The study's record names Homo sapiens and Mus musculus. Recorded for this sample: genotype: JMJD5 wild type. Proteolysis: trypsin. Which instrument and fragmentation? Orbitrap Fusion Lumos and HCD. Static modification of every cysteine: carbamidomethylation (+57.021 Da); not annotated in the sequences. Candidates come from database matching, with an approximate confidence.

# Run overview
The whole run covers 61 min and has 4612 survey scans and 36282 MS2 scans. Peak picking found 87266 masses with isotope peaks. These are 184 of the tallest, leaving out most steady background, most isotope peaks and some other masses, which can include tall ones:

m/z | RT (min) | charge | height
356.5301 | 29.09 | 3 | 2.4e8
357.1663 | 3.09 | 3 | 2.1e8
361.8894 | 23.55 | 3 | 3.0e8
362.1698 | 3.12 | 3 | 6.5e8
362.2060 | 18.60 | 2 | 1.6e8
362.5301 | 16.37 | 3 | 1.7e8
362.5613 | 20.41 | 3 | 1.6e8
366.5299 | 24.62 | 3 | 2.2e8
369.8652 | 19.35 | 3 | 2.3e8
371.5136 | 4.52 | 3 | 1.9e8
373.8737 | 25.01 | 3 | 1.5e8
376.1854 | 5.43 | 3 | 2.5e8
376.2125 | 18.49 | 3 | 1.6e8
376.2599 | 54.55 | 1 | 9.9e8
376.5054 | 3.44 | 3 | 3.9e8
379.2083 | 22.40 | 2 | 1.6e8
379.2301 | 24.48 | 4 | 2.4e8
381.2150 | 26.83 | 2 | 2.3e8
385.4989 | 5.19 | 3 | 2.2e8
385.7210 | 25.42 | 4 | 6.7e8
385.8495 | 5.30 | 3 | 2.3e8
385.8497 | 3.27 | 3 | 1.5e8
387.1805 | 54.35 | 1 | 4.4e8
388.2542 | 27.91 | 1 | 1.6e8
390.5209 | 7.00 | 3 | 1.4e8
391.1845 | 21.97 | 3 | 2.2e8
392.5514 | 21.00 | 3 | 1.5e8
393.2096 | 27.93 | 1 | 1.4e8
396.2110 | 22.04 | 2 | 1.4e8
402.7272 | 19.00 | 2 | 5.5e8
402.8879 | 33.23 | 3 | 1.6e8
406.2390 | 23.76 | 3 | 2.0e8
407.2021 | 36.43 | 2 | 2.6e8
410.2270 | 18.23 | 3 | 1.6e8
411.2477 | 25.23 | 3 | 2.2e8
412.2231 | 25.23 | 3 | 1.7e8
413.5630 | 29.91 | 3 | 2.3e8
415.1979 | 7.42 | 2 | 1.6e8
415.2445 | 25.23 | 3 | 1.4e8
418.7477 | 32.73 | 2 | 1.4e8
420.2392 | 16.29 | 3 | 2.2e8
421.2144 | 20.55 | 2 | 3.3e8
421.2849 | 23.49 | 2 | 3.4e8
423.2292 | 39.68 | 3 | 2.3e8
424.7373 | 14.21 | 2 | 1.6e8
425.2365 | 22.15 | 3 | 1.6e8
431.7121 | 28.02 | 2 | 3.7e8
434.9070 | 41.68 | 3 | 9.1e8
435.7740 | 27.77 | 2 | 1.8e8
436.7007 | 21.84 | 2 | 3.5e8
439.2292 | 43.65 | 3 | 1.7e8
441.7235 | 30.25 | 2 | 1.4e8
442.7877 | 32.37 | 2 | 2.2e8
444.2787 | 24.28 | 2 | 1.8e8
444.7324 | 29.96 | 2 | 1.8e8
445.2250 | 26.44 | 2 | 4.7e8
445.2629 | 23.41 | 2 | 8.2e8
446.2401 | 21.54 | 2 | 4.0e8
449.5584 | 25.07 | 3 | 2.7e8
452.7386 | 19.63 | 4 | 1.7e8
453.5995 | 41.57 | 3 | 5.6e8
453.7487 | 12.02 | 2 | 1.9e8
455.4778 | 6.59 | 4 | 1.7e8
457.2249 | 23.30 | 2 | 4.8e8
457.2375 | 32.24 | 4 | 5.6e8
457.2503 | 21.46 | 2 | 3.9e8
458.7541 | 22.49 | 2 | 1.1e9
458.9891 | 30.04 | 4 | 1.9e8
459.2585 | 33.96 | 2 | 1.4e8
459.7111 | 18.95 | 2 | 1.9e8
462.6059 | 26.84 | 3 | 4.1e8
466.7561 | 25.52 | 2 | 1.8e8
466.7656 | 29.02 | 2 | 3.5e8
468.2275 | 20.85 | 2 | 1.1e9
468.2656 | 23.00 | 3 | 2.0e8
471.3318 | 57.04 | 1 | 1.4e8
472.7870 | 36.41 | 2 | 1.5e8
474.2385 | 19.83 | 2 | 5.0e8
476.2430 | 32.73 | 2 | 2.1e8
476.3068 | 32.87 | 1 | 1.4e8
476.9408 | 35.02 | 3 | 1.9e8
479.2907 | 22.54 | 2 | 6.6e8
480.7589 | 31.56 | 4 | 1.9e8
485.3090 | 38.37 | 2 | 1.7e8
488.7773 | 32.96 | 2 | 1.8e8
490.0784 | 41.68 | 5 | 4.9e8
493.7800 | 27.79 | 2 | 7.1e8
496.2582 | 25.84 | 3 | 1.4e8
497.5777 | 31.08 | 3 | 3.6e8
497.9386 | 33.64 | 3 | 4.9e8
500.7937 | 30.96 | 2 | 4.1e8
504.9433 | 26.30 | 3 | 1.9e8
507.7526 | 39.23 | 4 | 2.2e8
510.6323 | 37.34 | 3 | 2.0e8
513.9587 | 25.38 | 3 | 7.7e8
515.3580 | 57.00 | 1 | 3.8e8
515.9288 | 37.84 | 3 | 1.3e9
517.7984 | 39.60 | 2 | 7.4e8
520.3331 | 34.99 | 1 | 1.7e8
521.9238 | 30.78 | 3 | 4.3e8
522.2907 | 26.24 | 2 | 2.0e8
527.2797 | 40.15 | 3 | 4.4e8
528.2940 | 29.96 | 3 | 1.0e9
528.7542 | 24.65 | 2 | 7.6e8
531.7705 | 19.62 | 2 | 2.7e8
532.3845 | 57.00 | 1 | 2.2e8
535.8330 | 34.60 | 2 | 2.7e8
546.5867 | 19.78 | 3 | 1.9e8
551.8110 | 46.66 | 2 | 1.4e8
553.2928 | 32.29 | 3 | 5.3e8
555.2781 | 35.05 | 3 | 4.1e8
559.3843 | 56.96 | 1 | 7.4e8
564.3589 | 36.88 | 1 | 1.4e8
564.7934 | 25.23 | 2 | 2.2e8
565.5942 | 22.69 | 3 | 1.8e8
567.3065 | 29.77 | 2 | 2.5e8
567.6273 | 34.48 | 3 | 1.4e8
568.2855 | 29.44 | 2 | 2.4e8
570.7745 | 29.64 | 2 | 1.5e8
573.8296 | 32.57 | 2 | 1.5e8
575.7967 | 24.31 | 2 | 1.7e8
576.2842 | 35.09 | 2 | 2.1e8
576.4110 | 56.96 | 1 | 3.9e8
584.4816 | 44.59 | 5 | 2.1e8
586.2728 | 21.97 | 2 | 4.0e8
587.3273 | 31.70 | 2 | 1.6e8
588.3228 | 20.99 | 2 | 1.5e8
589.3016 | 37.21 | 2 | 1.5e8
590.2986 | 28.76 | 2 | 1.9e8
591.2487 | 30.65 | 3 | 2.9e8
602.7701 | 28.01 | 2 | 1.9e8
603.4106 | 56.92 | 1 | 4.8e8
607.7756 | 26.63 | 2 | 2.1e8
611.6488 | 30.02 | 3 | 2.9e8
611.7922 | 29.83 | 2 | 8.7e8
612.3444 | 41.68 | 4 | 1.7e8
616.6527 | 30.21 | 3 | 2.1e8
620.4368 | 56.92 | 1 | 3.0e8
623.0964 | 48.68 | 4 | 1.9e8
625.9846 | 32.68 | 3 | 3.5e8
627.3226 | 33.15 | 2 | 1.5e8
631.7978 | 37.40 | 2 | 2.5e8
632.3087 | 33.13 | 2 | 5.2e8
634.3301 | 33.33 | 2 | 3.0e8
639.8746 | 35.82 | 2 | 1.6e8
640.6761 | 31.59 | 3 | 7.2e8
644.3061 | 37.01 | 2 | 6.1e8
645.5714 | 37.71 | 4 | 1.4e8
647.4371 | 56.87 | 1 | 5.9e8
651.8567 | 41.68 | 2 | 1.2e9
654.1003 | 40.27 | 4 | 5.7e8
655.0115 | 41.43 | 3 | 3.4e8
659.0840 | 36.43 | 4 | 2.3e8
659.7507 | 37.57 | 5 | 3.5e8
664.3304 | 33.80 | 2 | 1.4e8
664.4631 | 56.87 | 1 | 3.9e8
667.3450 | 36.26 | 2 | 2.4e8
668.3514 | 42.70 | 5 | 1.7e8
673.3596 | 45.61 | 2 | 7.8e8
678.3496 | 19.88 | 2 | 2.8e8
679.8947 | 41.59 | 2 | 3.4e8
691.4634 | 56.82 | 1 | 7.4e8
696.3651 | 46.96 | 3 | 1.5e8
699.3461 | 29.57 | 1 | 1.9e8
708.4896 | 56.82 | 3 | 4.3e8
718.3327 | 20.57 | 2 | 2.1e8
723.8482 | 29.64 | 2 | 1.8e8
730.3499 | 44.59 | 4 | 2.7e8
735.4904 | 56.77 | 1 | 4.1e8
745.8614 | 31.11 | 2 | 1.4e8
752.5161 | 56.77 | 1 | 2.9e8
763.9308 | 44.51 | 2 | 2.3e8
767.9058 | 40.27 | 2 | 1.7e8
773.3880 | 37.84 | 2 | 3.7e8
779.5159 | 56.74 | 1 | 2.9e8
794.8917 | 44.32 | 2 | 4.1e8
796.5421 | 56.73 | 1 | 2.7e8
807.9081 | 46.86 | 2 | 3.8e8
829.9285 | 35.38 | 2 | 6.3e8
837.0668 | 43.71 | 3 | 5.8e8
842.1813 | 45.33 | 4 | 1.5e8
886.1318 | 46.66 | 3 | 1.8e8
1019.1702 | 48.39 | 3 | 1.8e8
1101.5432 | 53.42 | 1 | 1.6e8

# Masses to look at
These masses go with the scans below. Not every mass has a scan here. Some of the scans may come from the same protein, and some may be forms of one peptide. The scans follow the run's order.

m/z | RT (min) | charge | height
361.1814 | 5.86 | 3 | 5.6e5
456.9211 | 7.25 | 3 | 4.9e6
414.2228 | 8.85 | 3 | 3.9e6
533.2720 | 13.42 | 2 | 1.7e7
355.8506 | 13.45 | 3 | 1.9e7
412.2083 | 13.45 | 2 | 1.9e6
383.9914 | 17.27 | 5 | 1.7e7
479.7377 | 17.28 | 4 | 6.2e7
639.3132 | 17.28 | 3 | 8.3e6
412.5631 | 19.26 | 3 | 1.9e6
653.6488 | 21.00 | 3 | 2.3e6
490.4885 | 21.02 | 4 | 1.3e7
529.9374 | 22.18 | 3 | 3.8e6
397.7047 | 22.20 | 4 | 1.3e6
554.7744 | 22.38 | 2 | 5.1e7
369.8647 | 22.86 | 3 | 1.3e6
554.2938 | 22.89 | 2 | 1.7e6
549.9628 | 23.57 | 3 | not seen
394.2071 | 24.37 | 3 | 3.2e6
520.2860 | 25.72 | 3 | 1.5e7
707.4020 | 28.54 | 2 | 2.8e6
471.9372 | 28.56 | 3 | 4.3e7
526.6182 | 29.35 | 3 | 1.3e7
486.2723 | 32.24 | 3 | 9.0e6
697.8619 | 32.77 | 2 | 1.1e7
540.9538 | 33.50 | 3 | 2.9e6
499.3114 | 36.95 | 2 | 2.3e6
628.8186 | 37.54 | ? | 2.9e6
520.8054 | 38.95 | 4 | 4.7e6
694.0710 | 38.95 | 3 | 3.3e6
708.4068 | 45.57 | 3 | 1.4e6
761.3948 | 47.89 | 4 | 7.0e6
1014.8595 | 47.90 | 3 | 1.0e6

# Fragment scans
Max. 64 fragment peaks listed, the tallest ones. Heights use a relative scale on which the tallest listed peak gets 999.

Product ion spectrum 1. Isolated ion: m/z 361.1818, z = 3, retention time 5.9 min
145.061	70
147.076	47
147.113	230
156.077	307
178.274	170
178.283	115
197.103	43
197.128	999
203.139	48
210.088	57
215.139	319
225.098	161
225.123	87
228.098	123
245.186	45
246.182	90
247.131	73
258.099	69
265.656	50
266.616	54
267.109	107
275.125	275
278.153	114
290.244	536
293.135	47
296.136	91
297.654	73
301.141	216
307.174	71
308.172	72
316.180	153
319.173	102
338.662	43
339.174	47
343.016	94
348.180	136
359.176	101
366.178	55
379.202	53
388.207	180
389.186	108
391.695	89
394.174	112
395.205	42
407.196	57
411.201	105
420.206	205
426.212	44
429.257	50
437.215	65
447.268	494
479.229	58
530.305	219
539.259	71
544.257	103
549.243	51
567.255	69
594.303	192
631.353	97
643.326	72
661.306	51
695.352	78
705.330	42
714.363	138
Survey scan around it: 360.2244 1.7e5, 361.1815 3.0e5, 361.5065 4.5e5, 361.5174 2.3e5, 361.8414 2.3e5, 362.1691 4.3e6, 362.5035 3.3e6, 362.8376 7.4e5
Labelled peaks:
- 147.113: y1
- 447.268: y4
- 594.303: y5
- 297.654: y5^2
- 695.352: y6
- 348.180: y6^2
- 391.695: y7^2
- 420.206: y8^2
- 429.257: y4-18
- 530.305: y5-64
- 265.656: y5-64^2
- 631.353: y6-64
- 316.180: y6-64^2
- 339.174: y6-18^2
- 388.207: y8-64^2
- 411.201: y8-18^2
- 225.123: b2-18
- 215.139: a2
Likeliest peptide: EIGSTM[+15.9949]SGRK (prob. 99%)
Source protein: Histone deacetylase complex subunit SAP18 (SAP18, O00422)
Another precursor seems to contribute: GSSHAVHEMK (3+), giving b2 145.061, y2 278.153, y3 407.196, b6 539.259, y4 544.257, y5 643.326, y6 714.363

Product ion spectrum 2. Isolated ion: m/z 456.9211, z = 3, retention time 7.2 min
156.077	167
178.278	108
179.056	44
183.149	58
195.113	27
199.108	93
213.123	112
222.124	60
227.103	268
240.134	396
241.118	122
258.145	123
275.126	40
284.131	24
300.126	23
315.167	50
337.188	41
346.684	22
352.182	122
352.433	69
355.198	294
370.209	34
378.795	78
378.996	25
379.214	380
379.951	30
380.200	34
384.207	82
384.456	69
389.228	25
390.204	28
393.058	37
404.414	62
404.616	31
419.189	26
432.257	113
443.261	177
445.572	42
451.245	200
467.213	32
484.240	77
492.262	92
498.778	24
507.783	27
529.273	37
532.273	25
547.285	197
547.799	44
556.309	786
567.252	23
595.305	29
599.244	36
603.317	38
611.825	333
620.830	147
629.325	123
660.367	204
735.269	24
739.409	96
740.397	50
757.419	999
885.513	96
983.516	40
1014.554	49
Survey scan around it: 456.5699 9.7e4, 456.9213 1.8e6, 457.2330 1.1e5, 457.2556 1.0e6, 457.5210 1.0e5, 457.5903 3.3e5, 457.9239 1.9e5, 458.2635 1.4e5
Labelled peaks:
- 432.257: y3
- 547.285: y4
- 660.367: y5
- 757.419: y6
- 379.214: y6^2
- 885.513: y7
- 443.261: y7^2
- 1014.554: y8
- 507.783: y8^2
- 556.309: y9^2
- 620.830: y10^2
- 258.145: b2
- 355.198: b3
- 484.240: b4
- 611.825: b10^2
- 529.273: y4-18
- 739.409: y6-18
- 740.397: y6-17
- 370.209: y6-18^2
- 498.778: y8-18^2
- 547.799: y9-17^2
- 240.134: b2-18
- 241.118: b2-17
- 337.188: b3-18
- 467.213: b4-17
- 595.305: b5-17
- 346.684: b6-17^2
- 603.317: b10-17^2
- 451.245: parent-17^3
- 199.108: internal EP-28
- 227.103: internal EP
Likeliest peptide: KEPEKPIDREK (prob. 99%)
Source protein: Histone deacetylase complex subunit SAP18 (SAP18, O00422)

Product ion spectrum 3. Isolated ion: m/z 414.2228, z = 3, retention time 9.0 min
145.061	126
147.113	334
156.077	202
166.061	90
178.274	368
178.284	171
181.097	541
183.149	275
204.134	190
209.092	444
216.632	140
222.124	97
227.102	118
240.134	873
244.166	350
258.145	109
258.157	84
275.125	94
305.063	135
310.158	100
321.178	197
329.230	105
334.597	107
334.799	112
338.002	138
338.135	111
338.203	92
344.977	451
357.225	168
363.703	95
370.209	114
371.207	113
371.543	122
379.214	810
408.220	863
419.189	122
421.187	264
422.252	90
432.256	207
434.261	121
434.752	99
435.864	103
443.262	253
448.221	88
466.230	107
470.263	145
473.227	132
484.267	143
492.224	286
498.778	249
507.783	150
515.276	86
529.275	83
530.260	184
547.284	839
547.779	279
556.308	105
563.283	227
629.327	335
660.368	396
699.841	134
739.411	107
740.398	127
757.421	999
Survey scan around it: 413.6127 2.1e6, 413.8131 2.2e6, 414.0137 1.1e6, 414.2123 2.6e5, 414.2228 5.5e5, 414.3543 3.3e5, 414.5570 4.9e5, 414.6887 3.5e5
Against scan 2, the neutral mass is about 128.09 Da lighter. Shared peaks include that scan's y3, y4, y5, y6, y6^2, y7^2, y8^2 and y9^2. Moved by the same mass, divided by the ion's charge: scan 2's b3 to 227.102 (b2 here), b10^2 to 547.779 (b9^2 here).
Labelled peaks:
- 147.113: y1
- 432.256: y3
- 216.632: y3^2
- 547.284: y4
- 660.368: y5
- 757.421: y6
- 379.214: y6^2
- 443.262: y7^2
- 507.783: y8^2
- 556.308: y9^2
- 371.207: y9^3
- 227.102: b2
- 547.779: b9^2
- 258.145: y2-18
- 529.275: y4-18
- 530.260: y4-17
- 739.411: y6-18
- 740.398: y6-17
- 370.209: y6-18^2
- 434.261: y7-18^2
- 434.752: y7-17^2
- 498.778: y8-18^2
- 209.092: b2-18
- 338.135: b3-18
- 466.230: b4-18
- 563.283: b5-18
- 408.220: parent-18^3
- 371.543: y9^3 isotope
Likeliest peptide: EPEKPIDREK (prob. 99%)
Source protein: Histone deacetylase complex subunit SAP18 (SAP18, O00422)

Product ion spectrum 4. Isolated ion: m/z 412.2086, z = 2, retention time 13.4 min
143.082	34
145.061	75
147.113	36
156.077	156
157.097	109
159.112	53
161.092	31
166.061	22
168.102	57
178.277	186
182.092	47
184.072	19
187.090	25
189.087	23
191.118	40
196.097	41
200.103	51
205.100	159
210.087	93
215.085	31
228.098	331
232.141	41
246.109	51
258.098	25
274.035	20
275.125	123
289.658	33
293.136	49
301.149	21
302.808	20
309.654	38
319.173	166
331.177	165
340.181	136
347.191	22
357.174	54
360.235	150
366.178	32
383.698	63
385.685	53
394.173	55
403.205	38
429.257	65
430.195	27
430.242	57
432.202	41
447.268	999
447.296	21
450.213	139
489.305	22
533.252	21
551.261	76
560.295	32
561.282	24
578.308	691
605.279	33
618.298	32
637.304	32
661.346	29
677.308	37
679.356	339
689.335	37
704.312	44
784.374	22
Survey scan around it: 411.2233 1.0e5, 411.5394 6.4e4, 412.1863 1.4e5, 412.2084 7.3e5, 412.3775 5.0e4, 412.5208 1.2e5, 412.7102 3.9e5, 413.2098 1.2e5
Labelled peaks:
- 147.113: y1
- 360.235: y3
- 447.268: y4
- 578.308: y5
- 289.658: y5^2
- 679.356: y6
- 340.181: y6^2
- 383.698: y7^2
- 145.061: b2
- 246.109: b3
- 677.308: b7
- 429.257: y4-18
- 430.242: y4-17
- 560.295: y5-18
- 561.282: y5-17
- 661.346: y6-18
- 331.177: y6-18^2
- 228.098: b3-18
- 403.205: parent-18^2
- 161.092: internal ST-28
- 189.087: internal ST
- 432.202: internal MSGR
Likeliest peptide: GSTMSGRK (prob. 99%)
Source protein: Histone deacetylase complex subunit SAP18 (SAP18, O00422)

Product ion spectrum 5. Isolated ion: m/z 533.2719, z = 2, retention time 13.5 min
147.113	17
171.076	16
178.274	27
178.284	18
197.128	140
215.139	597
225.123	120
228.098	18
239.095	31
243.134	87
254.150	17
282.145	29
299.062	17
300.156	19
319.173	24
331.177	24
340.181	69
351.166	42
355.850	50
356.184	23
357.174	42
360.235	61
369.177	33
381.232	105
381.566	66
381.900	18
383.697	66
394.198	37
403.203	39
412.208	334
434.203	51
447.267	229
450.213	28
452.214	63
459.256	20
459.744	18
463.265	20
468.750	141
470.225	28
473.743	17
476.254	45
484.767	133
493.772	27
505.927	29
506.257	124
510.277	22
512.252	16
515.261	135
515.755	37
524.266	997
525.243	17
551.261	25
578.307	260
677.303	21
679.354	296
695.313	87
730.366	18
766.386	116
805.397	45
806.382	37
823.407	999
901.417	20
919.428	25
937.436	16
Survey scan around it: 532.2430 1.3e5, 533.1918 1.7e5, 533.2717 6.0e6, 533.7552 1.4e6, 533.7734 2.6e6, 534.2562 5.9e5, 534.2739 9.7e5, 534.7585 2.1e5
Against scan 1, this peptide measures about 15.99 Da lighter. Recurring here: scan 1's y1 and y4. Shifted by that mass, divided by the ion's charge: scan 1's y5 to 578.307, y6 to 679.354, y6^2 to 340.181, y7^2 to 383.697, y8^2 to 412.208.
Labelled peaks:
- 147.113: y1
- 360.235: y3
- 447.267: y4
- 578.307: y5
- 679.354: y6
- 340.181: y6^2
- 766.386: y7
- 383.697: y7^2
- 823.407: y8
- 412.208: y8^2
- 468.750: y9^2
- 243.134: b2
- 300.156: b3
- 919.428: b9
- 331.177: y6-18^2
- 805.397: y8-18
- 806.382: y8-17
- 403.203: y8-18^2
- 459.744: y9-18^2
- 225.123: b2-18
- 282.145: b3-18
- 369.177: b4-18
- 470.225: b5-18
- 901.417: b9-18
- 215.139: a2
- 524.266: parent-18^2
Likeliest peptide: EIGSTMSGRK (prob. 99%)
Source protein: Histone deacetylase complex subunit SAP18 (SAP18, O00422)

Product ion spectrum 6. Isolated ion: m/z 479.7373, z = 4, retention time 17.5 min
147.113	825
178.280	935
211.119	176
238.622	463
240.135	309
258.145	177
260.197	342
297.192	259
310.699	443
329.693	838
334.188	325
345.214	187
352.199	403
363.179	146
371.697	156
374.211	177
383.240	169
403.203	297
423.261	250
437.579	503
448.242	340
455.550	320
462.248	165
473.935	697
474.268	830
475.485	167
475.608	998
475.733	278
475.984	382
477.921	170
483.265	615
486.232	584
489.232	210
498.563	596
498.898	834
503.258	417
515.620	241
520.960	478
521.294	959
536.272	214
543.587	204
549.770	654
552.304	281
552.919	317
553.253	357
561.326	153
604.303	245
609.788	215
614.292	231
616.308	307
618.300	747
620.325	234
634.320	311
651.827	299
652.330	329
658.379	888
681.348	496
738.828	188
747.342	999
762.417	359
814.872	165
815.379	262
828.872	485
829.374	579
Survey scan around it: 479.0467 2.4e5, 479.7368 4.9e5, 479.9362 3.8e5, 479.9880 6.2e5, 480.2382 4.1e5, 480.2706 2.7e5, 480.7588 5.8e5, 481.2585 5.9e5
Labelled peaks:
- 147.113: y1
- 260.197: y2
- 423.261: y3
- 552.304: y4
- 681.348: y5
- 616.308: y9^2
- 651.827: y10^2
- 486.232: b4
- 614.292: b5
- 549.770: b9^2
- 618.300: b10^2
- 455.550: b11^3
- 747.342: b12^2
- 498.563: b12^3
- 828.872: b13^2
- 552.919: b13^3
- 211.119: b2-17
- 609.788: b10-17^2
- 738.828: b12-17^2
- 475.485: parent-17^4
- 475.733: parent-17^4 isotope
- 475.984: parent-17^4 2nd isotope
- 498.898: b12^3 isotope
- 553.253: b13^3 isotope
- 652.330: y10^2 isotope
- 829.374: b13^2 isotope
Likeliest peptide: AREEQAQREHEEYLK (prob. 99%)
Source protein: DDRGK domain-containing protein 1 (DDRGK1, Q96HY6)

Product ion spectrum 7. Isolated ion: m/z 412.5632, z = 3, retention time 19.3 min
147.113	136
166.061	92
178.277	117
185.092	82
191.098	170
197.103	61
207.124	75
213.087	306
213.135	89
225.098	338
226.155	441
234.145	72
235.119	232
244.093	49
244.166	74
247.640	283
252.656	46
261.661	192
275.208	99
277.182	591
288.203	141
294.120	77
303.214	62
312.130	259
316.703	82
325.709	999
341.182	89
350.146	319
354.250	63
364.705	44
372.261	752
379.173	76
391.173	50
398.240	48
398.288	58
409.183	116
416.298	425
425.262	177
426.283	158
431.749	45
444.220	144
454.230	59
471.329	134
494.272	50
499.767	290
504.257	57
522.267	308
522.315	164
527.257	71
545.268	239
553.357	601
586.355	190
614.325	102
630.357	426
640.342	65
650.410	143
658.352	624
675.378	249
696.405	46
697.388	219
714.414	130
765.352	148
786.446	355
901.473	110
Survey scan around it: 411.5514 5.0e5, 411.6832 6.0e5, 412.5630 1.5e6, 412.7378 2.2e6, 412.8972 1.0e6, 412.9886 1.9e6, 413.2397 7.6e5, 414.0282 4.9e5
Labelled peaks:
- 147.113: y1
- 275.208: y2
- 372.261: y3
- 471.329: y4
- 586.355: y5
- 714.414: y6
- 225.098: b2
- 312.130: b3
- 409.183: b4
- 522.267: b5
- 765.352: b7
- 354.250: y3-18
- 696.405: y6-18
- 697.388: y6-17
- 294.120: b3-18
- 391.173: b4-18
- 504.257: b5-18
- 197.103: a2
- 494.272: a5
- 454.230: internal PIQD
Likeliest peptide: SHSPIQDVPKK (prob. 99%)
Source protein: E3 ubiquitin-protein ligase TRAIP (TRAIP, Q9BWF2)
Another precursor seems to contribute: GRTETLKPDPHLRK (4+), giving y2 303.214, y3 416.298, b4 444.220, b5 545.268, y4 553.357, y5 650.410, b6 658.352, b7 786.446

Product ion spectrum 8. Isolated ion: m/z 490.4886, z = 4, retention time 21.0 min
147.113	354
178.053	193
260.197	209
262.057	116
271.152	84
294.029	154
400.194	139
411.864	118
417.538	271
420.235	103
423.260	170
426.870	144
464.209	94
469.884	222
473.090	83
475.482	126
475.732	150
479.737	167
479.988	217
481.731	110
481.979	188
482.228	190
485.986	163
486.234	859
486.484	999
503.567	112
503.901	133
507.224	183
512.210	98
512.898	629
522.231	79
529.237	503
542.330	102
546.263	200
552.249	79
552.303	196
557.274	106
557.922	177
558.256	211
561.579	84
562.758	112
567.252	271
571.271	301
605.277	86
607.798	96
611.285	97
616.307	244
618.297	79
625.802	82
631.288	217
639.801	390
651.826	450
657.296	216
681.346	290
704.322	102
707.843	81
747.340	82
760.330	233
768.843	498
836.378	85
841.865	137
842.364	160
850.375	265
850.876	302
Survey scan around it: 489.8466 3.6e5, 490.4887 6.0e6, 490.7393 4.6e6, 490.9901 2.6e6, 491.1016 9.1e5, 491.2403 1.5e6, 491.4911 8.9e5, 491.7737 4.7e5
Compared with scan 6, this peptide measures about 43.01 Da heavier. The peaks in common include that scan's y1, y2, y3, y4, y5, y9^2 and y10^2. Moved by the same mass, divided by the ion's charge: scan 6's b4 to 529.237, b5 to 657.296, b9^2 to 571.271, b10^2 to 639.801, b11^3 to 469.884.
Labelled peaks:
- 147.113: y1
- 260.197: y2
- 423.260: y3
- 552.303: y4
- 681.346: y5
- 616.307: y9^2
- 651.826: y10^2
- 271.152: b2
- 400.194: b3
- 529.237: b4
- 657.296: b5
- 571.271: b9^2
- 639.801: b10^2
- 426.870: b10^3
- 704.322: b11^2
- 469.884: b11^3
- 768.843: b12^2
- 512.898: b12^3
- 850.375: b13^2
- 567.252: b13^3
- 607.798: y9-17^2
- 836.378: y13-17^2
- 512.210: b4-17
- 562.758: b9-17^2
- 631.288: b10-17^2
- 760.330: b12-17^2
- 841.865: b13-17^2
- 485.986: parent-18^4
- 486.234: parent-17^4
- 552.249: internal REHE
- 486.484: parent-17^4 isotope
- 842.364: b13-17^2 isotope
- 850.876: b13^2 isotope
Likeliest peptide: [+43.0058]-AREEQAQREHEEYLK (prob. 85%); else something else (prob. 15%)
Source protein: DDRGK domain-containing protein 1 (DDRGK1, Q96HY6)

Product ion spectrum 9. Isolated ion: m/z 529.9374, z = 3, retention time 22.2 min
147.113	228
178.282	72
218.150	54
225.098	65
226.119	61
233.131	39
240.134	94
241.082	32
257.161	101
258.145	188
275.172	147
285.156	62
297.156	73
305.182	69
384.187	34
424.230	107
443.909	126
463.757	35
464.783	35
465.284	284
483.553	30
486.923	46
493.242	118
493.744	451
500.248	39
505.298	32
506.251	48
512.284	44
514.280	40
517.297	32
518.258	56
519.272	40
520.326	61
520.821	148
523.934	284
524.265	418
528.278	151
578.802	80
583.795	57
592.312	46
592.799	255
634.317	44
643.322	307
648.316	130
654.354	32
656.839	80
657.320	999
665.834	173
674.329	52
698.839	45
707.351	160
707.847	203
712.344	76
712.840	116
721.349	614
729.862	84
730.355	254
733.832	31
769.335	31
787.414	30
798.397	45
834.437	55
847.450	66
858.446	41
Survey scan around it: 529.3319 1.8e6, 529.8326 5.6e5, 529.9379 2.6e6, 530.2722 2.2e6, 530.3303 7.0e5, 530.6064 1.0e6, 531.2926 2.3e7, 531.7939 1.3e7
Labelled peaks:
- 147.113: y1
- 275.172: y2
- 443.909: y10^3
- 486.923: y11^3
- 657.320: b5
- 463.757: b7^2
- 528.278: b8^2
- 592.799: b9^2
- 721.349: b11^2
- 257.161: y2-18
- 258.145: y2-17
- 514.280: y8-17^2
- 241.082: b2-18
- 519.272: b8-18^2
- 583.795: b9-18^2
- 648.316: b10-18^2
- 712.344: b11-18^2
- 712.840: b11-17^2
- 523.934: parent-18^3
- 524.265: parent-17^3
Likeliest peptide: EEERLRLEEEQK (prob. 99%)
Source protein: DDRGK domain-containing protein 1 (DDRGK1, Q96HY6)

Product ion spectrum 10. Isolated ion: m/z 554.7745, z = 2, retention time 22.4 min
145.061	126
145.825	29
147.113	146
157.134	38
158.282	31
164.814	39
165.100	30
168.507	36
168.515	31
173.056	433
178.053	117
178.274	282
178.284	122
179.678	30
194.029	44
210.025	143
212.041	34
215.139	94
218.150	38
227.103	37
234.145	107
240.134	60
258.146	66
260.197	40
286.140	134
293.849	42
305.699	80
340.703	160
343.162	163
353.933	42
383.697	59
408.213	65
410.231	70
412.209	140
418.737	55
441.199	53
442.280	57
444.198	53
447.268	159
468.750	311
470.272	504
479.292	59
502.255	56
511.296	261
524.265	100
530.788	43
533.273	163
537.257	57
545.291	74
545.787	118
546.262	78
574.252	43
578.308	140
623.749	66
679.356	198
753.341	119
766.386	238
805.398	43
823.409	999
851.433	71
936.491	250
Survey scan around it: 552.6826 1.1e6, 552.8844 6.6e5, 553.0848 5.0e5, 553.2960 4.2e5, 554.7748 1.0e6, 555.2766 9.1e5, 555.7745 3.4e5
Compared with scan 5, the neutral mass is about 43.01 Da heavier. The peaks in common include scan 5's y4, y5, y6, y7, y7^2, y8, y8^2 and y9^2. Shifted by that mass: scan 5's b2 to 286.140, b3 to 343.162.
Labelled peaks:
- 147.113: y1
- 447.268: y4
- 578.308: y5
- 679.356: y6
- 766.386: y7
- 383.697: y7^2
- 823.409: y8
- 412.209: y8^2
- 936.491: y9
- 468.750: y9^2
- 173.056: b1
- 286.140: b2
- 343.162: b3
- 805.398: y8-18
- 145.061: a1
- 258.146: a2
- 546.262: parent-17^2
Likeliest peptide: [+43.0058]-EIGSTMSGRK (prob. 90%)
Source protein: Histone deacetylase complex subunit SAP18 (SAP18, O00422)

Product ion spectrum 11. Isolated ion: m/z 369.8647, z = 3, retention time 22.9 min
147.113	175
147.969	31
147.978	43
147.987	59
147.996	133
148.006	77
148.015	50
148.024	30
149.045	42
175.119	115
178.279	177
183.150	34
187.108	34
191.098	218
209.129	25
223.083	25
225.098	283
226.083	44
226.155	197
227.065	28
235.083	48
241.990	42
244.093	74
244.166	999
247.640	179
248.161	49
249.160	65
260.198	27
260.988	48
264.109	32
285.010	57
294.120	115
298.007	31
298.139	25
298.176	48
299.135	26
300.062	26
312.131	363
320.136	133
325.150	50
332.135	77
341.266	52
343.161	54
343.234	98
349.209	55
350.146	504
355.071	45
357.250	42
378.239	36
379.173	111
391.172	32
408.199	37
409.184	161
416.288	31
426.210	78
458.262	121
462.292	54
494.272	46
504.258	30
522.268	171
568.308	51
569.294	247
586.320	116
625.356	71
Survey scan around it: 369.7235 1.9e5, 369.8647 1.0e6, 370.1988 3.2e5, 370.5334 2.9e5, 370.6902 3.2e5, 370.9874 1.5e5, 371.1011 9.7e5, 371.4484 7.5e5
Relative to scan 7, the neutral mass is about 128.10 Da lighter. The peaks in common include that scan's b2, b3, b4, b5 and y1. Shifted by that mass: scan 7's y3 to 244.166 (y2 here), y4 to 343.234 (y3 here), y5 to 458.262 (y4 here), y6 to 586.320 (y5 here).
Labelled peaks:
- 147.113: y1
- 244.166: y2
- 343.234: y3
- 458.262: y4
- 586.320: y5
- 225.098: b2
- 312.131: b3
- 409.184: b4
- 522.268: b5
- 226.155: y2-18
- 568.308: y5-18
- 569.294: y5-17
- 294.120: b3-18
- 391.172: b4-18
- 504.258: b5-18
- 494.272: a5
- 244.093: internal QD
- 298.176: internal SPI
- 343.161: internal QDV
Likeliest peptide: SHSPIQDVPK (prob. 99%)
Source protein: E3 ubiquitin-protein ligase TRAIP (TRAIP, Q9BWF2)

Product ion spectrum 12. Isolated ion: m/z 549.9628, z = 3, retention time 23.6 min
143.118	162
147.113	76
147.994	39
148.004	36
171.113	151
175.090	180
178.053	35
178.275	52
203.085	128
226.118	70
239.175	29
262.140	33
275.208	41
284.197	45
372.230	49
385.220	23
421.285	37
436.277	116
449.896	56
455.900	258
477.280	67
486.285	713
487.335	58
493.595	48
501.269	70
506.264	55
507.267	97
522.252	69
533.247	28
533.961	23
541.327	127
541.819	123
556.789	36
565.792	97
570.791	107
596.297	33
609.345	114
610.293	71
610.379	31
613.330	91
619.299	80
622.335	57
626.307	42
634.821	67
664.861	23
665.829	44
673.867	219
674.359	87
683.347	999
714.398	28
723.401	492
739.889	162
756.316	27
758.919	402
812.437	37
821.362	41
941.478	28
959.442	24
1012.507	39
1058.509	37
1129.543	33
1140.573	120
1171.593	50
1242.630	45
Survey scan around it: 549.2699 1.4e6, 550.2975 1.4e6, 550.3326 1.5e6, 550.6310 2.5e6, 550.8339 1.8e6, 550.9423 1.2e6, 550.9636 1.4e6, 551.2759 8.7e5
Labelled peaks:
- 147.113: y1
- 275.208: y2
- 609.345: y10^2
- 673.867: y11^2
- 723.401: y12^2
- 758.919: y13^2
- 203.085: b2
- 664.861: y11-18^2
- 714.398: y12-18^2
- 175.090: a2
Likeliest peptide: MAVESRVTQEEIKK (prob. 90%)
Source protein: Histone deacetylase complex subunit SAP18 (SAP18, O00422)

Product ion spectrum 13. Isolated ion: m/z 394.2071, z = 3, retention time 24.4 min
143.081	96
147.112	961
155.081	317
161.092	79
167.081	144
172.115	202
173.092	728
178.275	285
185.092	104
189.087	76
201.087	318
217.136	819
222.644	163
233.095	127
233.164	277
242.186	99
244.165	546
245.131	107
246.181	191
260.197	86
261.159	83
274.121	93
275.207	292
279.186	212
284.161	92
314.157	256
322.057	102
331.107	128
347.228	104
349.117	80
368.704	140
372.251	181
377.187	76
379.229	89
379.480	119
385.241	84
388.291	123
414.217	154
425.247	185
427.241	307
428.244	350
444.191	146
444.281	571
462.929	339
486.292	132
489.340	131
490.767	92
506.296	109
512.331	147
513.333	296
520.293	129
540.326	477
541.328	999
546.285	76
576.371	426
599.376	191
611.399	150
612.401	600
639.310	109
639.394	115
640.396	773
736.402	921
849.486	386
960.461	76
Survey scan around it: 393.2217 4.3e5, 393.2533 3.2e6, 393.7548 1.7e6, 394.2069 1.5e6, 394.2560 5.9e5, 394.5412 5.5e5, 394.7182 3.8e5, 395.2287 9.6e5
Labelled peaks:
- 147.112: y1
- 275.207: y2
- 388.291: y3
- 489.340: y4
- 576.371: y5
- 736.402: y6
- 368.704: y6^2
- 849.486: y7
- 425.247: y7^2
- 490.767: y8^2
- 201.087: b2
- 546.285: y9-18^2
- 173.092: a2
- 331.107: internal CST-18
- 349.117: internal CST
Likeliest peptide: AEMLCSTLKK (prob. 99%)
Source protein: E3 ubiquitin-protein ligase TRAIP (TRAIP, Q9BWF2)

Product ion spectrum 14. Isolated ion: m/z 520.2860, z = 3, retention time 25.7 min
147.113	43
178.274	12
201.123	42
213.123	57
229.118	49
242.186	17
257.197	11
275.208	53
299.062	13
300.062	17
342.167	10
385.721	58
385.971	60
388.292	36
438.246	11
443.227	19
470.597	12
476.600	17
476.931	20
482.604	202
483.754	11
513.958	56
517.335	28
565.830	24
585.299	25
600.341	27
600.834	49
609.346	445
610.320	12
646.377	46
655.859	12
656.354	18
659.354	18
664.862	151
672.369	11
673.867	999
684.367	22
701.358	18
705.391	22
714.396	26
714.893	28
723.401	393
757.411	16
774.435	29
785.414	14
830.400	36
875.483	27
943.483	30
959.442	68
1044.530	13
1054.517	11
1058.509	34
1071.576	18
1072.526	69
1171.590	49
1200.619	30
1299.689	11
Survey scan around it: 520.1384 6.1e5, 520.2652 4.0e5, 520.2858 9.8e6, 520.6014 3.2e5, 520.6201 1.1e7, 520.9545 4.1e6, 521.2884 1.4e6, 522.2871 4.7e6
Against scan 12, the neutral mass is about 89.03 Da lighter. Shared peaks include that scan's y1, y2, y10^2, y11^2 and y12^2.
Labelled peaks:
- 147.113: y1
- 275.208: y2
- 388.292: y3
- 517.335: y4
- 646.377: y5
- 774.435: y6
- 875.483: y7
- 438.246: y7^2
- 565.830: y9^2
- 609.346: y10^2
- 673.867: y11^2
- 723.401: y12^2
- 482.604: y12^3
- 213.123: b2
- 342.167: b3
- 585.299: b5
- 684.367: b6
- 785.414: b7
- 257.197: y2-18
- 757.411: y6-17
- 600.341: y10-18^2
- 600.834: y10-17^2
- 664.862: y11-18^2
- 714.396: y12-18^2
- 714.893: y12-17^2
- 201.123: internal VT
- 229.118: internal VE
- 242.186: internal IK
Likeliest peptide: [+42.0106]-AVESRVTQEEIKK (prob. 99%)
Source protein: Histone deacetylase complex subunit SAP18 (SAP18, O00422)

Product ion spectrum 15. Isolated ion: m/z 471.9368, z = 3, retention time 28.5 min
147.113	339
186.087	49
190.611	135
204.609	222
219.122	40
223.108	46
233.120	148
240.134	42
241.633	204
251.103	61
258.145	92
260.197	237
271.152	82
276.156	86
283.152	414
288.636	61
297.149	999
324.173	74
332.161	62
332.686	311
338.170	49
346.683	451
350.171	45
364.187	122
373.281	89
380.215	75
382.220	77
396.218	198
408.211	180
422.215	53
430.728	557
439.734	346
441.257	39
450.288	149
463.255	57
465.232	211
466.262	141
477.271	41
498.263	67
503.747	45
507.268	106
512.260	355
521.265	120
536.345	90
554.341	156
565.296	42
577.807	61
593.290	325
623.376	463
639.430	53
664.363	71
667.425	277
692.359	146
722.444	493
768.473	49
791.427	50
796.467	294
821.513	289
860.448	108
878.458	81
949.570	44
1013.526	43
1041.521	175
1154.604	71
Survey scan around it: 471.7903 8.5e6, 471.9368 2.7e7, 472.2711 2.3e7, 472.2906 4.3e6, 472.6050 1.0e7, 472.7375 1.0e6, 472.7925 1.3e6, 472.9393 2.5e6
Labelled peaks:
- 147.113: y1
- 260.197: y2
- 373.281: y3
- 536.345: y4
- 623.376: y5
- 722.444: y6
- 821.513: y7
- 949.570: y8
- 271.152: b2
- 408.211: b3
- 204.609: b3^2
- 465.232: b4
- 233.120: b4^2
- 593.290: b5
- 297.149: b5^2
- 692.359: b6
- 346.683: b6^2
- 791.427: b7
- 396.218: b7^2
- 878.458: b8
- 439.734: b8^2
- 1041.521: b9
- 521.265: b9^2
- 1154.604: b10
- 577.807: b10^2
- 288.636: b5-17^2
- 338.170: b6-17^2
- 860.448: b8-18
- 430.728: b8-18^2
- 512.260: b9-18^2
- 380.215: a3
- 565.296: a5
- 664.363: a6
- 1013.526: a9
- 466.262: parent-17^3
- 186.087: internal GQ
- 223.108: internal SY-28
- 251.103: internal SY
- 332.161: internal VSY-18
- 350.171: internal VSY
- 364.187: internal SYL
- 422.215: internal HGQV
- 463.255: internal VSYL
- 477.271: internal SYLL
Likeliest peptide: RNHGQVVSYLLK (prob. 99%)
Source protein: Ankyrin repeat domain-containing protein 40 (ANKRD40, Q6AI12)

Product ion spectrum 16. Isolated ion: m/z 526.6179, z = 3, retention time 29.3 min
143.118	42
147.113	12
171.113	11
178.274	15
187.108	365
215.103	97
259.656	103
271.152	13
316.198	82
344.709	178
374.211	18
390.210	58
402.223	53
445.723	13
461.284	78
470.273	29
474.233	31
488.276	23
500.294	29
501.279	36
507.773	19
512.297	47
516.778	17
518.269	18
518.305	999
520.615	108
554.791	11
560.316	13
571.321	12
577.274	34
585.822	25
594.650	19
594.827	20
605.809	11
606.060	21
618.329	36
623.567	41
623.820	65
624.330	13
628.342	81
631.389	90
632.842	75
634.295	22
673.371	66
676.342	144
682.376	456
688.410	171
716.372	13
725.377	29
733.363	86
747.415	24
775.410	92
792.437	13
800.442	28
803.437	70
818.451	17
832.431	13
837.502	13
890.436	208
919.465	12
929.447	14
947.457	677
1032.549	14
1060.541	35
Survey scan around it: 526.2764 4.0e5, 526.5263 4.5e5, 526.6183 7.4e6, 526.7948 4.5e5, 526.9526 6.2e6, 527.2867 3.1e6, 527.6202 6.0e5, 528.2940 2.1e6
Labelled peaks:
- 147.113: y1
- 461.284: y4
- 518.305: y5
- 259.656: y5^2
- 631.389: y6
- 316.198: y6^2
- 688.410: y7
- 344.709: y7^2
- 803.437: y8
- 402.223: y8^2
- 554.791: y11^2
- 632.842: y12^2
- 682.376: y13^2
- 488.276: y14^3
- 215.103: b2
- 470.273: b4
- 571.321: b5
- 628.342: b6
- 775.410: b7
- 890.436: b8
- 445.723: b8^2
- 947.457: b9
- 474.233: b9^2
- 1060.541: b10
- 716.372: b14^2
- 500.294: y5-18
- 501.279: y5-17
- 624.330: y12-17^2
- 673.371: y13-18^2
- 929.447: b9-18
- 187.108: a2
- 747.415: a7
- 919.465: a9
- 1032.549: a10
- 520.615: parent-18^3
- 143.118: internal GL-28
- 171.113: internal GL
- 271.152: internal GGR
Likeliest peptide: DVVRTGFDGLGGRTK (prob. 99%)
Source protein: E3 ubiquitin-protein ligase TRAIP (TRAIP, Q9BWF2)

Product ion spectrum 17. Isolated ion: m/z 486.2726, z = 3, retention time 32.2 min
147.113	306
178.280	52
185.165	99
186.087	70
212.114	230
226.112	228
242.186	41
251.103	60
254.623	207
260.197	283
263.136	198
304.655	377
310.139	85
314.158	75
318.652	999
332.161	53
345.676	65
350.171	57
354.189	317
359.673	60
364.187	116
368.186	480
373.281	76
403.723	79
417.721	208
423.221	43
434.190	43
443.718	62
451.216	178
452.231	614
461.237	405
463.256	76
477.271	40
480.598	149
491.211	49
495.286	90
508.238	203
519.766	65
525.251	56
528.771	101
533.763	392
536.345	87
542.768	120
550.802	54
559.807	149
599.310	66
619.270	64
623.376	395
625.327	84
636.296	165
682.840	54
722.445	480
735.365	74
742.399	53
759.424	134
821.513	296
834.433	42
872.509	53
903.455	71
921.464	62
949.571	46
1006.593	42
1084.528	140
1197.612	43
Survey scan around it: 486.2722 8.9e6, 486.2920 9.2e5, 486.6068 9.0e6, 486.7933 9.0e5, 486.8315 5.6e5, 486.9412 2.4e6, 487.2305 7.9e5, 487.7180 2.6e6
Against scan 15, this peptide measures about 43.01 Da heavier. The peaks in common include scan 15's y1, y2, y3, y4, y5, y6, y7 and y8. Moved by the same mass, divided by the ion's charge: that scan's b2 to 314.158, b3 to 451.216, b3^2 to 226.112, b4 to 508.238, b4^2 to 254.623.
Labelled peaks:
- 147.113: y1
- 260.197: y2
- 373.281: y3
- 536.345: y4
- 623.376: y5
- 722.445: y6
- 821.513: y7
- 949.571: y8
- 1006.593: y9
- 314.158: b2
- 451.216: b3
- 226.112: b3^2
- 508.238: b4
- 254.623: b4^2
- 636.296: b5
- 318.652: b5^2
- 735.365: b6
- 368.186: b6^2
- 834.433: b7
- 417.721: b7^2
- 921.464: b8
- 461.237: b8^2
- 1084.528: b9
- 542.768: b9^2
- 1197.612: b10
- 599.310: b10^2
- 242.186: y2-18
- 495.286: y9-17^2
- 434.190: b3-17
- 491.211: b4-17
- 619.270: b5-17
- 310.139: b5-17^2
- 359.673: b6-17^2
- 903.455: b8-18
- 452.231: b8-18^2
- 533.763: b9-18^2
- 423.221: a3
- 480.598: parent-17^3
- 186.087: internal GQ
- 251.103: internal SY
- 332.161: internal VSY-18
- 350.171: internal VSY
- 364.187: internal SYL
- 463.256: internal VSYL
- 477.271: internal SYLL
Likeliest peptide: [+43.0058]-RNHGQVVSYLLK (prob. 80%); else something else (prob. 20%)
Source protein: Ankyrin repeat domain-containing protein 40 (ANKRD40, Q6AI12), if the peptide is right

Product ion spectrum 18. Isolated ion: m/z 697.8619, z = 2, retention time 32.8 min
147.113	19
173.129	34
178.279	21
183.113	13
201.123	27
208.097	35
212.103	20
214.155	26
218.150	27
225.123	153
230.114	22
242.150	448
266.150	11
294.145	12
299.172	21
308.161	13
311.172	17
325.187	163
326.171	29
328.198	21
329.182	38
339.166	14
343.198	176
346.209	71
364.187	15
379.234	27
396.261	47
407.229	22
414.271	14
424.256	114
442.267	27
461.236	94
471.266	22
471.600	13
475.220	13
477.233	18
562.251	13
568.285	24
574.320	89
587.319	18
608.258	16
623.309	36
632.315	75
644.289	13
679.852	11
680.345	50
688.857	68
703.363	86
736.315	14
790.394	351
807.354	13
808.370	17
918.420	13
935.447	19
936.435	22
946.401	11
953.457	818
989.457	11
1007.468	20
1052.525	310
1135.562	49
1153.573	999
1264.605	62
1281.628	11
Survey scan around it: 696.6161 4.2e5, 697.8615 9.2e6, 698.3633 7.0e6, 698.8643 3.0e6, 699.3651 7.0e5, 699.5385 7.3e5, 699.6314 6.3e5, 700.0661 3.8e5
Labelled peaks:
- 147.113: y1
- 218.150: y2
- 346.209: y3
- 461.236: y4
- 574.320: y5
- 703.363: y6
- 790.394: y7
- 953.457: y8
- 477.233: y8^2
- 1052.525: y9
- 1153.573: y10
- 1281.628: y11
- 242.150: b2
- 343.198: b3
- 442.267: b4
- 201.123: y2-17
- 328.198: y3-18
- 329.182: y3-17
- 935.447: y8-18
- 936.435: y8-17
- 1135.562: y10-18
- 568.285: y10-18^2
- 1264.605: y11-17
- 632.315: y11-18^2
- 225.123: b2-17
- 325.187: b3-18
- 326.171: b3-17
- 424.256: b4-18
- 587.319: b5-18
- 214.155: a2
- 414.271: a4
- 688.857: parent-18^2
- 212.103: internal QT-18
- 230.114: internal QT
- 364.187: internal TVY
Likeliest peptide: LQTVYSELDQAK (prob. 99%)
Source protein: E3 ubiquitin-protein ligase TRAIP (TRAIP, Q9BWF2)

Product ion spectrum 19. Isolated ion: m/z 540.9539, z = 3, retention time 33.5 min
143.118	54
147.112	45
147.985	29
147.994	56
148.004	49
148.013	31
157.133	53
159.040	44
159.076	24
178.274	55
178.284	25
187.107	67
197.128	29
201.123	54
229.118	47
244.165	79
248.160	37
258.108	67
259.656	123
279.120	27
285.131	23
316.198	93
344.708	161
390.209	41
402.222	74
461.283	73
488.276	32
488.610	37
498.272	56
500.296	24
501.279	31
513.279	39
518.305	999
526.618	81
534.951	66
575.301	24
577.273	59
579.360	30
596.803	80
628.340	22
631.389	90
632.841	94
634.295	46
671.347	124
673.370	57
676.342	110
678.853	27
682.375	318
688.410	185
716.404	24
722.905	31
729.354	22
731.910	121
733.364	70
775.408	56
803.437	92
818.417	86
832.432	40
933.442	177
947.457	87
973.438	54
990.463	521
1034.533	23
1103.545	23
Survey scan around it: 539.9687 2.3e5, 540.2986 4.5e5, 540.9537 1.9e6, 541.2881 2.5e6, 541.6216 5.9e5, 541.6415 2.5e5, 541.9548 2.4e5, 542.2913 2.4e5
Against scan 16, the neutral mass is about 43.01 Da heavier. The peaks in common include scan 16's y6^2, y7, y7^2, y8, y8^2, y12^2, y13^2 and y14^3. Shifted by that mass: scan 16's b2 to 258.108, b4 to 513.279, b6 to 671.347, b7 to 818.417, b8 to 933.442.
Labelled peaks:
- 147.112: y1
- 248.160: y2
- 461.283: y4
- 518.305: y5
- 259.656: y5^2
- 631.389: y6
- 316.198: y6^2
- 688.410: y7
- 344.708: y7^2
- 803.437: y8
- 402.222: y8^2
- 632.841: y12^2
- 682.375: y13^2
- 731.910: y14^2
- 488.276: y14^3
- 159.040: b1
- 258.108: b2
- 513.279: b4
- 671.347: b6
- 818.417: b7
- 933.442: b8
- 990.463: b9
- 1103.545: b10
- 500.296: y5-18
- 501.279: y5-17
- 673.370: y13-18^2
- 722.905: y14-18^2
- 973.438: b9-17
- 729.354: b14-17^2
- 534.951: parent-18^3
- 159.076: internal TG
- 488.610: y14^3 isotope
Likeliest peptide: [+43.0058]-DVVRTGFDGLGGRTK (prob. 90%)
Source protein: E3 ubiquitin-protein ligase TRAIP (TRAIP, Q9BWF2)

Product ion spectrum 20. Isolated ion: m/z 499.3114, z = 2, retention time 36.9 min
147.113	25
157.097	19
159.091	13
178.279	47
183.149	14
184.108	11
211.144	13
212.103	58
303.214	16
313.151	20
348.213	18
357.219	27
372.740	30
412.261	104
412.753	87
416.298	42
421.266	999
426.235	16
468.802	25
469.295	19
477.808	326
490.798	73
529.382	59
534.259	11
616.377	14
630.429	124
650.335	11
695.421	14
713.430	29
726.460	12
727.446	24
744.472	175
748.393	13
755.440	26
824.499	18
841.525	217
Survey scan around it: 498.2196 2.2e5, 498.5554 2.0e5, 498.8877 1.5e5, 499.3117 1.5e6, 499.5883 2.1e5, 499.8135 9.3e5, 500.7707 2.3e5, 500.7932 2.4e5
Labelled peaks:
- 147.113: y1
- 303.214: y2
- 416.298: y3
- 529.382: y4
- 630.429: y5
- 744.472: y6
- 372.740: y6^2
- 841.525: y7
- 421.266: y7^2
- 157.097: b1
- 726.460: y6-18
- 727.446: y6-17
- 824.499: y7-17
- 412.261: y7-18^2
- 412.753: y7-17^2
- 490.798: parent-17^2
- 184.108: internal PN-28
- 212.103: internal PN
- 313.151: internal PNT
- 426.235: internal PNTL
- 695.421: internal PNTLLR
Likeliest peptide: [+43.0058]-LPNTLLRK (prob. 85%); else something else (prob. 15%)
Source protein: Ankyrin repeat domain-containing protein 40 (ANKRD40, Q6AI12) (or a close relative)

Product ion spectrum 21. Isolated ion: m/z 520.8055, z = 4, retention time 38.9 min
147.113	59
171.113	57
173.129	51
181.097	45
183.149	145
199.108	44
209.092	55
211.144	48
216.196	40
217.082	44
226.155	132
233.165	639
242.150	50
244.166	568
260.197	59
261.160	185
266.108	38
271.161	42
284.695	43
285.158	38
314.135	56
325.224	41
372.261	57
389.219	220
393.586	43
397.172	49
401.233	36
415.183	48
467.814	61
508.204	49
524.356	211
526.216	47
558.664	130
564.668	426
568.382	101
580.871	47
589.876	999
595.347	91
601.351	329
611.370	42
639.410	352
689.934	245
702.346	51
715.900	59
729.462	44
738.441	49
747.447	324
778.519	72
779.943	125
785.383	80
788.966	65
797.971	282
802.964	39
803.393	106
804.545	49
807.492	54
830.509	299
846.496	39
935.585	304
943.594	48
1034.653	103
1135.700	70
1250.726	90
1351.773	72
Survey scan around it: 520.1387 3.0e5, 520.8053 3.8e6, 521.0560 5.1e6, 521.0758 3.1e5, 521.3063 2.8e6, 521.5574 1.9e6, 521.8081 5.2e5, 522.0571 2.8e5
Labelled peaks:
- 147.113: y1
- 244.166: y2
- 372.261: y3
- 568.382: y5
- 284.695: y5^2
- 778.519: y7
- 467.814: y8^2
- 524.356: y9^2
- 589.876: y10^2
- 393.586: y10^3
- 639.410: y11^2
- 689.934: y12^2
- 747.447: y13^2
- 797.971: y14^2
- 846.496: y15^2
- 564.668: y15^3
- 261.160: b2
- 389.219: b3
- 702.346: b6
- 803.393: b7
- 226.155: y2-18
- 738.441: y13-18^2
- 788.966: y14-18^2
- 785.383: b7-18
- 233.165: a2
- 171.113: internal PT-28
- 181.097: internal PT-18
- 183.149: internal PL-28
- 199.108: internal PT
- 211.144: internal PL
- 217.082: internal TD
- 242.150: internal IQ
- 314.135: internal PTD
- 325.224: internal PVK
- 401.233: internal MIR
- 415.183: internal PTDT
Likeliest peptide: FIQPTDTVMIRPLPVKPK (prob. 99%)
Source protein: E3 ubiquitin-protein ligase TRAIP (TRAIP, Q9BWF2)

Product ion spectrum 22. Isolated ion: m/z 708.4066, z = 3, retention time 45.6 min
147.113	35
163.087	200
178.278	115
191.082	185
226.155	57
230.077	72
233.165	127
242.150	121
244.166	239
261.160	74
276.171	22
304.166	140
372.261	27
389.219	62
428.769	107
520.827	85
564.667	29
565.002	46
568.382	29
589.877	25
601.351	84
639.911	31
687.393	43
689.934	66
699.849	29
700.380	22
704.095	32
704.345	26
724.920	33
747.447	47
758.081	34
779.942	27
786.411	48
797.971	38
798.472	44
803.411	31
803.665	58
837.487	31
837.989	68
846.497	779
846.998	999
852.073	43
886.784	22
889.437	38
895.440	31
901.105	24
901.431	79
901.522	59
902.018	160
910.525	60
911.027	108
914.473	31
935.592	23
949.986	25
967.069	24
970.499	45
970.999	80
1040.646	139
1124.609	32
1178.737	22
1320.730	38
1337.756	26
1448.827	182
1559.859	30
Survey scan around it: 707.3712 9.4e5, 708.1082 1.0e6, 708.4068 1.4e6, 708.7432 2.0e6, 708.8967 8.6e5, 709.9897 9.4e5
Against scan 21, this peptide measures about 43.01 Da heavier. Shared peaks include that scan's y3, y5, y10^2, y12^2, y13^2, y14^2, y15^2 and y15^3. Moved by the same mass: scan 21's b2 to 304.166.
Labelled peaks:
- 147.113: y1
- 244.166: y2
- 372.261: y3
- 568.382: y5
- 1178.737: y10
- 589.877: y10^2
- 689.934: y12^2
- 747.447: y13^2
- 797.971: y14^2
- 846.497: y15^2
- 564.667: y15^3
- 910.525: y16^2
- 967.069: y17^2
- 191.082: b1
- 304.166: b2
- 226.155: y2-18
- 837.487: y15-18^2
- 837.989: y15-17^2
- 901.522: y16-18^2
- 902.018: y16-17^2
- 163.087: a1
- 276.171: a2
- 565.002: y15^3 isotope
- 798.472: y14^2 isotope
- 846.998: y15^2 isotope
- 911.027: y16^2 isotope
Likeliest peptide: [+43.0058]-FIQPTDTVMIRPLPVKPK (prob. 85%); else something else (prob. 15%)
Source protein: E3 ubiquitin-protein ligase TRAIP (TRAIP, Q9BWF2)

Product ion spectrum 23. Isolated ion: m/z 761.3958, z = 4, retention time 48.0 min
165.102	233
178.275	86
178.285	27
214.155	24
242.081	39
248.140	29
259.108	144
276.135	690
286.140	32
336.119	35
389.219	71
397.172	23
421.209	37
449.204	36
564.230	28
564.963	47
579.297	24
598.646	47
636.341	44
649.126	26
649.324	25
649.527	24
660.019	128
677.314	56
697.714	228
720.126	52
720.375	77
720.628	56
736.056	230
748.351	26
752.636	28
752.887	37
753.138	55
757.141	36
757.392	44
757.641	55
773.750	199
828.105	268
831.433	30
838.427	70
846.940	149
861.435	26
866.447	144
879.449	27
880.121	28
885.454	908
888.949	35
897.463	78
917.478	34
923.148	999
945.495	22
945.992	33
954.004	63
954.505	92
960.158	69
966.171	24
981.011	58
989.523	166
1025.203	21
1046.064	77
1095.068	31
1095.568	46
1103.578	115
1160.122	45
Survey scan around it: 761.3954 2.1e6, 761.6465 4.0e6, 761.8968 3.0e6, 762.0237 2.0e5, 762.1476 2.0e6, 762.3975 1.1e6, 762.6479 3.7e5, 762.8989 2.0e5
Labelled peaks:
- 579.297: y10^2
- 846.940: y15^2
- 564.963: y15^3
- 897.463: y16^2
- 598.646: y16^3
- 954.004: y17^2
- 636.341: y17^3
- 989.523: y18^2
- 660.019: y18^3
- 1046.064: y19^2
- 697.714: y19^3
- 1103.578: y20^2
- 736.056: y20^3
- 1160.122: y21^2
- 773.750: y21^3
- 828.105: y22^3
- 885.454: y24^3
- 923.148: y25^3
- 276.135: b2
- 389.219: b3
- 954.505: b26^3
- 838.427: y15-17^2
- 888.949: y16-17^2
- 945.495: y17-17^2
- 981.011: y18-17^2
- 1095.068: y20-17^2
- 259.108: b2-17
- 248.140: a2
- 757.141: parent-17^4
- 286.140: internal IGD
- 336.119: internal GDY
- 449.204: internal IGDY
- 757.392: parent-17^4 isotope
- 757.641: parent-17^4 2nd isotope
- 945.992: y17-17^2 isotope
- 1095.568: y20-17^2 isotope
Likeliest peptide: FQIGDYLDIAITPPNRAPPPSGRMRPY (prob. 99%)
Source protein: Histone deacetylase complex subunit SAP18 (SAP18, O00422)

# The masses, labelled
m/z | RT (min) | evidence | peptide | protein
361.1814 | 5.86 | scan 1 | EIGSTM[+15.9949]SGRK | SAP18
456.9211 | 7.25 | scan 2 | KEPEKPIDREK | SAP18
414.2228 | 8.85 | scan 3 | EPEKPIDREK | SAP18
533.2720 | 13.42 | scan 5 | EIGSTMSGRK | SAP18
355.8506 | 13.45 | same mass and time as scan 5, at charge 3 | EIGSTMSGRK | SAP18
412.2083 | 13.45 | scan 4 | GSTMSGRK | SAP18
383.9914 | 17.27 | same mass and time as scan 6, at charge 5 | AREEQAQREHEEYLK | DDRGK1
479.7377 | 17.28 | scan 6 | AREEQAQREHEEYLK | DDRGK1
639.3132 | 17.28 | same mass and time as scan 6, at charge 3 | AREEQAQREHEEYLK | DDRGK1
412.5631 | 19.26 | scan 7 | SHSPIQDVPKK | TRAIP
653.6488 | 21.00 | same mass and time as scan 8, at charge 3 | [+43.0058]-AREEQAQREHEEYLK | DDRGK1
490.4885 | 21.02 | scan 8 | [+43.0058]-AREEQAQREHEEYLK | DDRGK1
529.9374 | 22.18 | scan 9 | EEERLRLEEEQK | DDRGK1
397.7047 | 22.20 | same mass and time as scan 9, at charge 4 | EEERLRLEEEQK | DDRGK1
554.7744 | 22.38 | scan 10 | [+43.0058]-EIGSTMSGRK | SAP18
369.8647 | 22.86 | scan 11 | SHSPIQDVPK | TRAIP
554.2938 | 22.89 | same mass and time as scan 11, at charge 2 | SHSPIQDVPK | TRAIP
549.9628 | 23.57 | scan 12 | MAVESRVTQEEIKK | SAP18
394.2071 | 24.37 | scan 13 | AEMLCSTLKK | TRAIP
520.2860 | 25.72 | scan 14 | [+42.0106]-AVESRVTQEEIKK | SAP18
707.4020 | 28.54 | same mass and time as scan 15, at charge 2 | RNHGQVVSYLLK | ANKRD40
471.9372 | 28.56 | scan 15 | RNHGQVVSYLLK | ANKRD40
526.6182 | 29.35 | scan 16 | DVVRTGFDGLGGRTK | TRAIP
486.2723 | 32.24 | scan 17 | [+43.0058]-RNHGQVVSYLLK (uncertain) | ANKRD40, if the peptide is right
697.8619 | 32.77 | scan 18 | LQTVYSELDQAK | TRAIP
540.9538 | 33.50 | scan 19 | [+43.0058]-DVVRTGFDGLGGRTK | TRAIP
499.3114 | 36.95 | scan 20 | [+43.0058]-LPNTLLRK | ANKRD40 (or a close relative)
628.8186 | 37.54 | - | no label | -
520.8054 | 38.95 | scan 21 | FIQPTDTVMIRPLPVKPK | TRAIP
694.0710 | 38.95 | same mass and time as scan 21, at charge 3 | FIQPTDTVMIRPLPVKPK | TRAIP
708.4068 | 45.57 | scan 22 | [+43.0058]-FIQPTDTVMIRPLPVKPK | TRAIP
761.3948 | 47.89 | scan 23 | FQIGDYLDIAITPPNRAPPPSGRMRPY | SAP18
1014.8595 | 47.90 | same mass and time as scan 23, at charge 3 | FQIGDYLDIAITPPNRAPPPSGRMRPY | SAP18

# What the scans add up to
- Scans 1, 2, 3, 4, 5, 10, 12, 14 and 23: 7 peptides of Histone deacetylase complex subunit SAP18 (SAP18, O00422). These scans cover residues 1-24, 105-114 and 127-153 of its 153 residues.
- Scans 6, 8 and 9: 2 peptides of DDRGK domain-containing protein 1 (DDRGK1, Q96HY6). These scans cover residues 159-170 and 177-191 of its 314 residues.
- Scans 7, 11, 13, 16, 18, 19, 21 and 22: 6 peptides of E3 ubiquitin-protein ligase TRAIP (TRAIP, Q9BWF2). These scans cover residues 128-137, 236-247, 345-355 and 411-443 of its 469 residues.
- Scans 15 and 20: 2 peptides of Ankyrin repeat domain-containing protein 40 (ANKRD40, Q6AI12). These scans cover residues 54-65 and 313-320 of its 368 residues. 1 of the peptides could also come from a close relative. Scan 17 may belong here too.